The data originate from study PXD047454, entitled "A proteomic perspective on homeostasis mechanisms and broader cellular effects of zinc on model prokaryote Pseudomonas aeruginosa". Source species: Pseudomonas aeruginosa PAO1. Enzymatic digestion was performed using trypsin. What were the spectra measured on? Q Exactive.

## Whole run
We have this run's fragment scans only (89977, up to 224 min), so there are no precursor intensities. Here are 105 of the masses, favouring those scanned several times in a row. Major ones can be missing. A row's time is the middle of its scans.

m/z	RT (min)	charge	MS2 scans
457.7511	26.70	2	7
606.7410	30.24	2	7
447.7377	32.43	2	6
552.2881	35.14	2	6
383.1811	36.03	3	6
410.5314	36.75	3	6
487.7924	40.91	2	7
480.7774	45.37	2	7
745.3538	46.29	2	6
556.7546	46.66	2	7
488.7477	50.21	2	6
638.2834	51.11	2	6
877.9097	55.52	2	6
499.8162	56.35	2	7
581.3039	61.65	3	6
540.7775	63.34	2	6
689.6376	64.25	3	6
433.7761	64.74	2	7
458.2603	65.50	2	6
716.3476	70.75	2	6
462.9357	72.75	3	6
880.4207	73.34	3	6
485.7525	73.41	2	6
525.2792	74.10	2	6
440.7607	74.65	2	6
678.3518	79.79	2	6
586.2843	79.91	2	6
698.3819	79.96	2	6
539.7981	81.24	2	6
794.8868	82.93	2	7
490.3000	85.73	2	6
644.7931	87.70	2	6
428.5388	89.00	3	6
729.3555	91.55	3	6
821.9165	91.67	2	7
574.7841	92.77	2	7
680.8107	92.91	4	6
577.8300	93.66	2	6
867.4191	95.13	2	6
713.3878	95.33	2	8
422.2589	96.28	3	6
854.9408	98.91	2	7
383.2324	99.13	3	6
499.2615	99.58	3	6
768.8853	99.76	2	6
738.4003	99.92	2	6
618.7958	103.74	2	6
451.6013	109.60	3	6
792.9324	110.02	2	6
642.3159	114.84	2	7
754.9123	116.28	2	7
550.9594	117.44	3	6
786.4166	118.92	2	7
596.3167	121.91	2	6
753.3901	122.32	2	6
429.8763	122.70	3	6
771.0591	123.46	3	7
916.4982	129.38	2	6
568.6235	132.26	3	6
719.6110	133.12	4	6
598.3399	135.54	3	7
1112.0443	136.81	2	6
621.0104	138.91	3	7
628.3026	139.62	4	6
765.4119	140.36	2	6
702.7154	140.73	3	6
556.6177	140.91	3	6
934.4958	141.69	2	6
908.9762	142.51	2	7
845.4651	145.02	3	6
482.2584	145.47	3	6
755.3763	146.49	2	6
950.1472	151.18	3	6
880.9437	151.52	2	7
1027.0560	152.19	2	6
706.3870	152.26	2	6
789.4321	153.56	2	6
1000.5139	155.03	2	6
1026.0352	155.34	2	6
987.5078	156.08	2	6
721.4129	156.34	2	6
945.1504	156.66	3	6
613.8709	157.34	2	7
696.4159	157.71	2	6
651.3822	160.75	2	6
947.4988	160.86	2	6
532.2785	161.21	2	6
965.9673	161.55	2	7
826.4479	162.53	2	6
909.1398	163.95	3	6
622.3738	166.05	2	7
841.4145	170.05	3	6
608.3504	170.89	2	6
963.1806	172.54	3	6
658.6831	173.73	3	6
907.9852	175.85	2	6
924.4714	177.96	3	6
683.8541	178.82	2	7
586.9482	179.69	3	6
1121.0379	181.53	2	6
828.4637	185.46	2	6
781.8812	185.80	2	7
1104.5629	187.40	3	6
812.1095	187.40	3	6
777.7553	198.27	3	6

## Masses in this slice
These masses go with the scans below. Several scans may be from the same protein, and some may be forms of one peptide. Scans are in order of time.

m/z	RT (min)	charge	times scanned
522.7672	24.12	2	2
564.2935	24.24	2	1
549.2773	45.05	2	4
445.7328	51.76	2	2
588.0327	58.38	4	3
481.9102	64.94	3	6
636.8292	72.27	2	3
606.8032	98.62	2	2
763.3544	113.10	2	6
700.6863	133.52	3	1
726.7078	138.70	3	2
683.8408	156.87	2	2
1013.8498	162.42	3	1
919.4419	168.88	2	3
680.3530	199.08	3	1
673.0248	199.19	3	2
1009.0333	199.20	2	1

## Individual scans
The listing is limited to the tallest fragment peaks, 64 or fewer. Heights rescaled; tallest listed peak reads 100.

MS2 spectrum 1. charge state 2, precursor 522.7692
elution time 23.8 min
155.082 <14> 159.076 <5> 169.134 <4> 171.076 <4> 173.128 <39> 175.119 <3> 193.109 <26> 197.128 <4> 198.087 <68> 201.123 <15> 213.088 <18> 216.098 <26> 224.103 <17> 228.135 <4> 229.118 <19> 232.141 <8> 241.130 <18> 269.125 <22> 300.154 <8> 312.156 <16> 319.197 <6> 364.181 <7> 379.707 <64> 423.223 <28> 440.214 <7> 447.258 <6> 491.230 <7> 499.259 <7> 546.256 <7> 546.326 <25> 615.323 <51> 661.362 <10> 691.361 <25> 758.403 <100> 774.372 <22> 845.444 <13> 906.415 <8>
Assigned peaks:
ion	m/z
y3 +TAK	319.197
y4 +Q	447.258
y5 +V	546.326
y6 +D	661.362
y7 +P	758.403
y7^2	379.707
b3 +GAS	216.098
y2-17	201.123
b3-18	198.087
b4-18	269.125
int AS	159.076
int PD	213.088
int VQ	228.135
int PDV	312.156
int PDVQ	440.214
Ranking:
* GASAPDVQTAK | 99%
From: FAD:protein FMN transferase (PA2993, Q9HZL2)

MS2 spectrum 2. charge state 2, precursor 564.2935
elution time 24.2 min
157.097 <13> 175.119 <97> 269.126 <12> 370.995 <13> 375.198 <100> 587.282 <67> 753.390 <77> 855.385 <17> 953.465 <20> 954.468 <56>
Assigned peaks:
ion	m/z
y1 +R	175.119
y3 +AE	375.198
y5 +PD	587.282
b2 +GV	157.097
b7	753.390
b9 +AE	953.465
y7-17	855.385
y8-17	954.468
Ranking:
* GVVERPDAER | 90%
From: Methylthioribose-1-phosphate isomerase (mtnA, Q9HZ65)

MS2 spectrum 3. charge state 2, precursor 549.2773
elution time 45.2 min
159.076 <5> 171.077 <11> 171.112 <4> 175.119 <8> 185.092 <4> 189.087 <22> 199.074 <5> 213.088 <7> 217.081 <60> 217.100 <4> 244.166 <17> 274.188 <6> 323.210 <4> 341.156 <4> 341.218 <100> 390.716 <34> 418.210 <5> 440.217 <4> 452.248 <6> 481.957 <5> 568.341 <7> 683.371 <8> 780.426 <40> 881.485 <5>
Assigned peaks:
ion	m/z
y2 +PK	244.166
y3 +P	341.218
y5 +VQ	568.341
y6 +D	683.371
y7 +P	780.426
y7^2	390.716
b2 +TD	217.081
y3-18	323.210
y4-17	452.248
b2-18	199.074
a2	189.087
int PD-28	185.092
int PD	213.088
Ranking:
* TDTPDVQPPK | 99%
From: UPF0250 protein PA3998 (PA3998, Q9X6V8)

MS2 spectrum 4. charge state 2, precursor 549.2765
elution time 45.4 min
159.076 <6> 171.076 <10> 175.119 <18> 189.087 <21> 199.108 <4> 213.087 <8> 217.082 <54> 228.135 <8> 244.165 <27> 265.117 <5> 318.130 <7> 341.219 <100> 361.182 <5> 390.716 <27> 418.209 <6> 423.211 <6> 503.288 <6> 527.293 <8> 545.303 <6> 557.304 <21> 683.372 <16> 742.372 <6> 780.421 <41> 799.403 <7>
The same precursor as scan 3 and at about the same time. Shared peaks include that scan's b2, y2, y3, y6, y7 and y7^2.
Assigned peaks:
ion	m/z
y2 +PK	244.165
y3 +P	341.219
y6 +DVQ	683.372
y7 +P	780.421
y7^2	390.716
b2 +TD	217.082
b3 +T	318.130
a2	189.087
int TP	199.108
int PD	213.087
int VQ	228.135
Ranking:
* TDTPDVQPPK | 99%
From: UPF0250 protein PA3998 (PA3998, Q9X6V8)

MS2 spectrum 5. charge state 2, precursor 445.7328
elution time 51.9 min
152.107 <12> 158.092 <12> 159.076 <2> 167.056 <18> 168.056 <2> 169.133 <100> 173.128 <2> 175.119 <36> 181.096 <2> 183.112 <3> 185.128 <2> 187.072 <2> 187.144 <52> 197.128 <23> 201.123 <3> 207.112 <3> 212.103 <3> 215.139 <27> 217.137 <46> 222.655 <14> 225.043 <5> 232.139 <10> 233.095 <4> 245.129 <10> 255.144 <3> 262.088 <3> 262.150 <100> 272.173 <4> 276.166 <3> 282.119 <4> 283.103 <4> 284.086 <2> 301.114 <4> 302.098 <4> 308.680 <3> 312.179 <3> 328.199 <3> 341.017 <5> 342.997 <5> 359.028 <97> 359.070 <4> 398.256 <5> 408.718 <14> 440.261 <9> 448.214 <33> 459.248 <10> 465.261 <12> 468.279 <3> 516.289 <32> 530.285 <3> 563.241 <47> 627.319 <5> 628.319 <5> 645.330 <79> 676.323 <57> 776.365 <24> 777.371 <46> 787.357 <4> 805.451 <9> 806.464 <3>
Assigned peaks:
ion	m/z
y1 +R	175.119
y2 +S	262.150
y4 +AD	448.214
y5 +D	563.241
y6 +L	676.323
y7 +T	777.371
b2 +LT	215.139
y1-17	158.092
b2-18	197.128
a2	187.144
int DA-28	159.076
int DA	187.072
int DAD	302.098
Ranking:
* LTLDADSR | 99%
From: Outer-membrane lipoprotein LolB (lolB, P42812)

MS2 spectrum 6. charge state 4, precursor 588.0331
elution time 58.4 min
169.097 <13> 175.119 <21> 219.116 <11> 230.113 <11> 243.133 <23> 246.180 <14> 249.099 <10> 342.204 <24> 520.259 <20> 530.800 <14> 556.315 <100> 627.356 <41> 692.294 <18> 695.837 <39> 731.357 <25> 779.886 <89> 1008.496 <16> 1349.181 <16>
Assigned peaks: nothing assigned
Ranking: no reliable match

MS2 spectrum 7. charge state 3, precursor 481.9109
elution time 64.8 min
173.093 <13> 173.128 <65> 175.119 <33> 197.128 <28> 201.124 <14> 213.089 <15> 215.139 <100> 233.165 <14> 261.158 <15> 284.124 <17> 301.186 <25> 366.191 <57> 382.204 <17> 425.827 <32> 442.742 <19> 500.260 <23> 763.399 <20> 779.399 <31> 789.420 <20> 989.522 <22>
Assigned peaks: nothing assigned
Ranking: none found

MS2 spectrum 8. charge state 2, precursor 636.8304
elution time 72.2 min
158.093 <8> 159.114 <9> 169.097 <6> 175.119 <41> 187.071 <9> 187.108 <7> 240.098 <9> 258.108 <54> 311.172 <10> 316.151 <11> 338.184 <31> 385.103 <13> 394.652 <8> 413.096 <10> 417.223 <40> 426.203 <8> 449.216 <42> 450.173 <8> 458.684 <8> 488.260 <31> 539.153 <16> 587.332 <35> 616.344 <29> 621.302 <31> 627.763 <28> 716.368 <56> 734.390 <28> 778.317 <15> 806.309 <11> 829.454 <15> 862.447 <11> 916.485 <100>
Assigned peaks:
ion	m/z
y1 +R	175.119
y4 +GQG	417.223
y5 +A	488.260
y6 +V	587.332
y7 +E	716.368
y8 +L	829.454
y9 +S	916.485
b2 +EG	187.071
b3 +A	258.108
y1-17	158.093
b3-18	240.098
b5-18	426.203
int VS-28	159.114
int VS-18	169.097
int VS	187.108
Ranking:
* EGAVSLEVAGQGR | 99%
From: Outer-membrane lipoprotein LolB (lolB, P42812)

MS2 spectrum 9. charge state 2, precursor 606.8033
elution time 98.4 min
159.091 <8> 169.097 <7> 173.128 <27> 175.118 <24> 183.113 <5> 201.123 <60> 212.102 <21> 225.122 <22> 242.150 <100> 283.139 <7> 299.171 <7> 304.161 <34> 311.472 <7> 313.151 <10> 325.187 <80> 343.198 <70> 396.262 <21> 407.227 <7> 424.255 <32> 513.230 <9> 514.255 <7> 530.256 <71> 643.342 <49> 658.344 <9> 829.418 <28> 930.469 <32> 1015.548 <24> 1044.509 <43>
Assigned peaks:
ion	m/z
y1 +R	175.118
y2 +E	304.161
y4 +PE	530.256
y5 +L	643.342
y6 +W	829.418
y7 +T	930.469
y8 +N	1044.509
b2 +AP	169.097
b3 +N	283.139
y4-17	513.230
int PNT	313.151
Imm-W	159.091
Ranking:
* APNTWLPEER | 99%
From: Probable enoyl-CoA hydratase/isomerase (PA0745, Q9I5I4)

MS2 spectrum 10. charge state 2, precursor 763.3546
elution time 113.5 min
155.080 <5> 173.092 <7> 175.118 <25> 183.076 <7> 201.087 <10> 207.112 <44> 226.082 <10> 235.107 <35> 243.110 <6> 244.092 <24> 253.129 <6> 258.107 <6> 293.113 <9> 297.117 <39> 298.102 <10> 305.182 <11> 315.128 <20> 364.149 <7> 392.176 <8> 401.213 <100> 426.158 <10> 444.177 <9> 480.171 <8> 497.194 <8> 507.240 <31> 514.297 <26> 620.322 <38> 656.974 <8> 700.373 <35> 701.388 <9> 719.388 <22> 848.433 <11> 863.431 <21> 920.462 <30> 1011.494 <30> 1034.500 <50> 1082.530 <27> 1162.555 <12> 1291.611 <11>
Assigned peaks:
ion	m/z
y1 +R	175.118
y3 +PE	401.213
y4 +L	514.297
y5 +W	700.373
y6 +Y	863.431
y7 +G	920.462
y8 +N	1034.500
y9 +Q	1162.555
y10 +E	1291.611
b2 +YA	235.107
b3 +E	364.149
a2	207.112
int QN	243.110
int EQ	258.107
Ranking:
* YAEQNGYWLPER | 99%
From: Outer-membrane lipoprotein LolB (lolB, P42812)
Likely interfering peptide: EANEAYEVLSDASK (2+), giving b2 201.087, y3 305.182, b3 315.128, y5 507.240, y6 620.322, y7 719.388, y8 848.433, y9 1011.494, y10 1082.530

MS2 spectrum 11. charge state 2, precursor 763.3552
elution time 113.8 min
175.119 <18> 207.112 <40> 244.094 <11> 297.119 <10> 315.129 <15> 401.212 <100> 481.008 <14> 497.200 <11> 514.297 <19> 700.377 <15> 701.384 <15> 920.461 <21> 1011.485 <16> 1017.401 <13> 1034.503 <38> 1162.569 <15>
The same precursor as scan 10 and at about the same time. Shared peaks include scan 10's y1, y3, y4, y5, y7, y8 and y9.
Assigned peaks:
ion	m/z
y1 +R	175.119
y3 +PE	401.212
y4 +L	514.297
y5 +W	700.377
y7 +GY	920.461
y8 +N	1034.503
y9 +Q	1162.569
a2	207.112
Ranking:
* YAEQNGYWLPER | 99%
From: Outer-membrane lipoprotein LolB (lolB, P42812)

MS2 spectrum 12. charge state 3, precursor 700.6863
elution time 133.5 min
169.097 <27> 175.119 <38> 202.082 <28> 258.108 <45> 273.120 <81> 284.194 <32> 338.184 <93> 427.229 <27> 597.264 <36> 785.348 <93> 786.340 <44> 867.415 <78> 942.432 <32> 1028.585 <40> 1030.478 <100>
Assigned peaks:
ion	m/z
y1 +R	175.119
y2 +Y	338.184
y5 +SGD	597.264
y7 +ST	785.348
b4	427.229
Ranking:
* VAQQVLALDGYGVSTSGDYR as its M+1 isotope | 90%
From: FAD:protein FMN transferase (PA2993, Q9HZL2)

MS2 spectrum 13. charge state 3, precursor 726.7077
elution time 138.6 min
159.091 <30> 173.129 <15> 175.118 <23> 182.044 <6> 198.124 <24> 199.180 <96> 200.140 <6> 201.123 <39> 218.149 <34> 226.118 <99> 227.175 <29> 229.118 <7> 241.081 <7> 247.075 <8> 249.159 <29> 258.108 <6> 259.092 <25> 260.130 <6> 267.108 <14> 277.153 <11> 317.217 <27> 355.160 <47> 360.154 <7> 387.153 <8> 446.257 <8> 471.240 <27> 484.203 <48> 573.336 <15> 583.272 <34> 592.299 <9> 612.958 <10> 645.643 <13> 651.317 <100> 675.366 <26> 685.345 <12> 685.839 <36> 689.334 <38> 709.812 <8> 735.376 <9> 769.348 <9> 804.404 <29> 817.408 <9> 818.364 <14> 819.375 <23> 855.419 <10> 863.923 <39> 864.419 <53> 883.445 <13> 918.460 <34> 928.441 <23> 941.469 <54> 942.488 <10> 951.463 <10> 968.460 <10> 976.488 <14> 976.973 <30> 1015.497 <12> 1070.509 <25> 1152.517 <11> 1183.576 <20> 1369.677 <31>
Assigned peaks:
ion	m/z
y2 +AK	218.149
y3 +V	317.217
y4 +E	446.257
y7 +SAA	675.366
y8 +E	804.404
y9 +H	941.469
y9^2	471.240
y10 +E	1070.509
y11 +L	1183.576
y11^2	592.299
y12 +W	1369.677
y12^2	685.345
y15^2 +EEV	863.923
y17^2 +PQ	976.488
y17^3	651.317
b2 +LL	227.175
y2-18	200.140
y2-17	201.123
y15-17^2	855.419
a2	199.180
int PQE	355.160
int QEE	387.153
int PQEE	484.203
int PQEEV	583.272
int PQEEVW	769.348
Imm-W	159.091
y15^2 M+1	864.419
Ranking:
* LLPQEEVWLEHESAAEVAK | 99%
From: Methylthioribose-1-phosphate isomerase (mtnA, Q9HZ65)

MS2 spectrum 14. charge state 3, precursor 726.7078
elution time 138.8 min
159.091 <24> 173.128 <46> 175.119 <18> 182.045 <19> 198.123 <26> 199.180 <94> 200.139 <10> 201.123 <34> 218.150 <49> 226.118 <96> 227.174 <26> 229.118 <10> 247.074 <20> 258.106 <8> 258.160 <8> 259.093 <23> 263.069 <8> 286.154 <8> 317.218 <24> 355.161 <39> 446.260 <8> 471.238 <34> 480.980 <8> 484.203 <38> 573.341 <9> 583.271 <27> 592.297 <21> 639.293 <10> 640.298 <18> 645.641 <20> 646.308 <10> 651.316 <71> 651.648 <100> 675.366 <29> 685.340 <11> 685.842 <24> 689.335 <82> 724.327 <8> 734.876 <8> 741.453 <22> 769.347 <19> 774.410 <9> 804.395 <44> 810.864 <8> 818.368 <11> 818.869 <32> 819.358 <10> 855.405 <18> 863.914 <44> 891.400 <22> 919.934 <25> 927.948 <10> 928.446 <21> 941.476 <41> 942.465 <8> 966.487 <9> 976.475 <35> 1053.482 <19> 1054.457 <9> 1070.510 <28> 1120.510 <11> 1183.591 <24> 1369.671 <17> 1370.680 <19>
The same precursor as scan 13 and at about the same time. Recurring here: that scan's y10, y11, y11^2, y12, y12^2, y15^2, y17^2 and y17^3.
Assigned peaks:
ion	m/z
y2 +AK	218.150
y3 +V	317.218
y4 +E	446.260
y7 +SAA	675.366
y9 +HE	941.476
y9^2	471.238
y10 +E	1070.510
y11 +L	1183.591
y11^2	592.297
y12 +W	1369.671
y12^2	685.340
y13^2 +V	734.876
y15^2 +EE	863.914
y16^2 +Q	927.948
y17^2 +P	976.475
y17^3	651.316
b2 +LL	227.174
y2-18	200.139
y2-17	201.123
y6-17^2	286.154
y10-17	1053.482
y15-17^2	855.405
a2	199.180
int PQE	355.161
int PQEE	484.203
int PQEEV	583.271
int PQEEVW	769.347
Imm-W	159.091
y17^3 M+1	651.648
y16^2 M+1	928.446
y12 M+1	1370.680
Ranking:
* LLPQEEVWLEHESAAEVAK | 99%
From: Methylthioribose-1-phosphate isomerase (mtnA, Q9HZ65)

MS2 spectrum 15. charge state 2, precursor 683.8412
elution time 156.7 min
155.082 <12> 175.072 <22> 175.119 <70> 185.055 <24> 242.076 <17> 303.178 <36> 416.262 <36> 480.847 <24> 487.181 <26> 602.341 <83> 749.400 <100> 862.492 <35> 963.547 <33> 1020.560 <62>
Assigned peaks:
ion	m/z
y1 +R	175.119
y2 +Q	303.178
y3 +L	416.262
y4 +W	602.341
y6 +LF	862.492
y7 +T	963.547
y8 +G	1020.560
b2-18	185.055
b3-18	242.076
b6-18	487.181
a2	175.072
Ranking:
* DSGSGTLFWLQR | 99%
From: Outer-membrane lipoprotein LolB (lolB, P42812)

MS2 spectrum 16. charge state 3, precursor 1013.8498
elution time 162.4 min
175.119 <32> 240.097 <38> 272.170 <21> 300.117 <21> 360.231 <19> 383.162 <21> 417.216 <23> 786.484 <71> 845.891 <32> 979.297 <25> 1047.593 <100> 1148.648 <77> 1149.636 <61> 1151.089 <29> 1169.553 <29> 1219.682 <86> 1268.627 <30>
Assigned peaks:
ion	m/z
y1 +R	175.119
y8	786.484
y11 +GGF	1047.593
y12 +T	1148.648
y13 +A	1219.682
b2-17	240.097
b16-17^2	845.891
Ranking:
* QQGSPQNILTHC[Carbamidomethyl]NTGALATGGFGTALGVIR | 60%
From: Methylthioribose-1-phosphate isomerase (mtnA, Q9HZ65), if the peptide is right

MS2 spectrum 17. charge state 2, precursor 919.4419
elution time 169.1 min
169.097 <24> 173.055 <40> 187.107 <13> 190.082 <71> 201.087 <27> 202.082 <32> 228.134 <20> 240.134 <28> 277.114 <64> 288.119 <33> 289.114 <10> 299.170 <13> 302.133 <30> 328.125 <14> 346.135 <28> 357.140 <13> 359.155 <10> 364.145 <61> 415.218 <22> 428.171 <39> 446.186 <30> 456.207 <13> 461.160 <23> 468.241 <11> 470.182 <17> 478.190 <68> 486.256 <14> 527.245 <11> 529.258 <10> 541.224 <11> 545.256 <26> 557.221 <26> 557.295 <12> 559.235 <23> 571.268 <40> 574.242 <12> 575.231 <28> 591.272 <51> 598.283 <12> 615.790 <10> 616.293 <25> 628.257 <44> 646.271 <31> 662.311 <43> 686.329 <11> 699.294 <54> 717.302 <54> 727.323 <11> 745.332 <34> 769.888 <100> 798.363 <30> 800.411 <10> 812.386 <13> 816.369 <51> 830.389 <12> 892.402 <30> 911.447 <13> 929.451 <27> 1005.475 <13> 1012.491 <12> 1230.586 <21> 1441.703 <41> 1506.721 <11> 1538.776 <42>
Assigned peaks: nothing assigned
Ranking: unidentified

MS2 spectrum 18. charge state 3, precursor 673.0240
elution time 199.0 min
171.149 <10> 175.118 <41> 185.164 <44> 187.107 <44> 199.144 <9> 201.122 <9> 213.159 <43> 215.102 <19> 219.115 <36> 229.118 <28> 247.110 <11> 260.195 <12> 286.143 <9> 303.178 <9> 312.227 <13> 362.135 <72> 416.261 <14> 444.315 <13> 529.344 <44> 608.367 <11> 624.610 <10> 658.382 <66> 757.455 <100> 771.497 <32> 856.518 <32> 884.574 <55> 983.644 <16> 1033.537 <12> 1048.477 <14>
Assigned peaks:
ion	m/z
y1 +R	175.118
y2 +Q	303.178
y3 +I	416.261
y4 +I	529.344
y5 +E	658.382
y6 +V	757.455
y7 +V	856.518
b2 +VI	213.159
a2	185.164
int VV-28	171.149
int VV	199.144
int DL-28	201.122
int DL	229.118
int LVV	312.227
Ranking:
* VIGDAGEGFSDLVVEIIQR | 99%
From: UPF0250 protein PA3998 (PA3998, Q9X6V8)

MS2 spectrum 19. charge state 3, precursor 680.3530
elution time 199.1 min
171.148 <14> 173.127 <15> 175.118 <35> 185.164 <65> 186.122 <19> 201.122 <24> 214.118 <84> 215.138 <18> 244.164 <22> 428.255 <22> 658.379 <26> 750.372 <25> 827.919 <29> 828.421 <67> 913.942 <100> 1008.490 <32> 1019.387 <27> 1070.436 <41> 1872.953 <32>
Assigned peaks:
ion	m/z
y1 +R	175.118
y5	658.379
y15^2	827.919
y17^2 +GD	913.942
b11	1070.436
a2	185.164
Ranking:
* VIGDAGEGFSDLVVEIIQR and a sodium ion in place of a proton (+21.982 Da), position not fixed by the fragments | 40%
From: UPF0250 protein PA3998 (PA3998, Q9X6V8), if the peptide is right

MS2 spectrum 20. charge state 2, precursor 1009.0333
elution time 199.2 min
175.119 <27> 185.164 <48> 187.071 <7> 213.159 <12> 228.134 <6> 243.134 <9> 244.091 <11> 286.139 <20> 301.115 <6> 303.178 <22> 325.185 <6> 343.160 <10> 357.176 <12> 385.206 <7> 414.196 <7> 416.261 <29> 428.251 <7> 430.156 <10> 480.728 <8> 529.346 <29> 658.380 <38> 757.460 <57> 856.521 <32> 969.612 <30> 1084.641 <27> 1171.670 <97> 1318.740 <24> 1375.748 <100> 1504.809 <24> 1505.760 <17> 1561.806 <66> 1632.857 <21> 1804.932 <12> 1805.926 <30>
The same neutral mass as scan 18, in a different charge state and at about the same time. Shared peaks include scan 18's b2, y1, y2, y3, y4, y5, y6 and y7.
Assigned peaks:
ion	m/z
y1 +R	175.119
y2 +Q	303.178
y3 +I	416.261
y4 +I	529.346
y5 +E	658.380
y6 +V	757.460
y7 +V	856.521
y8 +L	969.612
y9 +D	1084.641
y10 +S	1171.670
y11 +F	1318.740
y12 +G	1375.748
y13 +E	1504.809
y14 +G	1561.806
y15 +A	1632.857
y17 +GD	1804.932
b2 +VI	213.159
b4 +GD	385.206
a2	185.164
int DA	187.071
int EI	243.134
int GDA	244.091
int IGD	286.139
int GDAG	301.115
int IGDA	357.176
Ranking:
* VIGDAGEGFSDLVVEIIQR | 99%
From: UPF0250 protein PA3998 (PA3998, Q9X6V8)

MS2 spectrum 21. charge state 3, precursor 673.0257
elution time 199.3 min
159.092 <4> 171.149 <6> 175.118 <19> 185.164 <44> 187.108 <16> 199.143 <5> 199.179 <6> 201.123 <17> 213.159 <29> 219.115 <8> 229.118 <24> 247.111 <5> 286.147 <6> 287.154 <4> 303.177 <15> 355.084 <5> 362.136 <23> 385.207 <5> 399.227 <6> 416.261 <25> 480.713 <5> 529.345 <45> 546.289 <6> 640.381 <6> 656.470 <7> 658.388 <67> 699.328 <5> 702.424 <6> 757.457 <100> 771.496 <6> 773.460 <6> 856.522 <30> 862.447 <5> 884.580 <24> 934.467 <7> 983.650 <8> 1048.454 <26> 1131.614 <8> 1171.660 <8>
Same neutral mass as scan 20, in a different charge state and at about the same time. The peaks in common include scan 20's y1, y2, y3, y4, y5, y6, y7 and y10.
Assigned peaks:
ion	m/z
y1 +R	175.118
y2 +Q	303.177
y3 +I	416.261
y4 +I	529.345
y5 +E	658.388
y6 +V	757.457
y7 +V	856.522
y10 +SDL	1171.660
b2 +VI	213.159
b4 +GD	385.207
b8	699.328
b11 +FSD	1048.454
y2-17	286.147
y5-18	640.381
a2	185.164
int VV-28	171.149
int VV	199.143
int DL-28	201.123
int DL	229.118
Ranking:
* VIGDAGEGFSDLVVEIIQR | 99%
From: UPF0250 protein PA3998 (PA3998, Q9X6V8)

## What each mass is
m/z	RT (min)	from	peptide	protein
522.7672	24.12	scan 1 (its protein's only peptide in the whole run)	GASAPDVQTAK	FAD:protein FMN transferase (Q9HZL2) (rests on one peptide)
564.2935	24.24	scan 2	GVVERPDAER	mtnA
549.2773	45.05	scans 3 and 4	TDTPDVQPPK	PA3998
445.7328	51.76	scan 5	LTLDADSR	lolB
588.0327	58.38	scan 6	unassigned	-
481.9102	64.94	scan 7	unassigned	-
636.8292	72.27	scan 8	EGAVSLEVAGQGR	lolB
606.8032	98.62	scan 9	APNTWLPEER	Probable enoyl-CoA hydratase/isomerase (Q9I5I4)
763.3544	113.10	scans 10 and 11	YAEQNGYWLPER	lolB
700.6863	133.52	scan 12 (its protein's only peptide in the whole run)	VAQQVLALDGYGVSTSGDYR as its M+1 isotope	FAD:protein FMN transferase (Q9HZL2) (rests on one peptide)
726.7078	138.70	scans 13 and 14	LLPQEEVWLEHESAAEVAK	mtnA
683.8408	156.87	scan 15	DSGSGTLFWLQR	lolB
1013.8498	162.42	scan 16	QQGSPQNILTHC[Carbamidomethyl]NTGALATGGFGTALGVIR (uncertain)	mtnA, if the peptide is right
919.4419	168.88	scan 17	unassigned	-
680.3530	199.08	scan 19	VIGDAGEGFSDLVVEIIQR with a sodium ion in place of a proton (+21.982 Da); the site is not settled (only a guess)	PA3998, if the peptide is right
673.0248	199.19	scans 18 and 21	VIGDAGEGFSDLVVEIIQR	PA3998
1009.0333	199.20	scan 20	VIGDAGEGFSDLVVEIIQR	PA3998

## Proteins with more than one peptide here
- Scans 1 and 12: 2 peptides of FAD:protein FMN transferase (PA2993, Q9HZL2). These scans cover residues 46-56 and 229-248 of its 342 residues.
- Scans 2, 13 and 14: 2 peptides of Methylthioribose-1-phosphate isomerase (mtnA, Q9HZ65). These scans cover residues 28-46 and 338-347 of its 358 residues. Scan 16 may belong here too.
- Scans 3, 4, 18, 20 and 21: 2 peptides of UPF0250 protein PA3998 (PA3998, Q9X6V8). These scans cover residues 2-11 and 23-41 of its 93 residues. Scan 19 may belong here too.
- Scans 5, 8, 10, 11 and 15: 4 peptides of Outer-membrane lipoprotein LolB (lolB, P42812). These scans cover residues 62-73, 96-108, 147-154 and 170-181 of its 205 residues.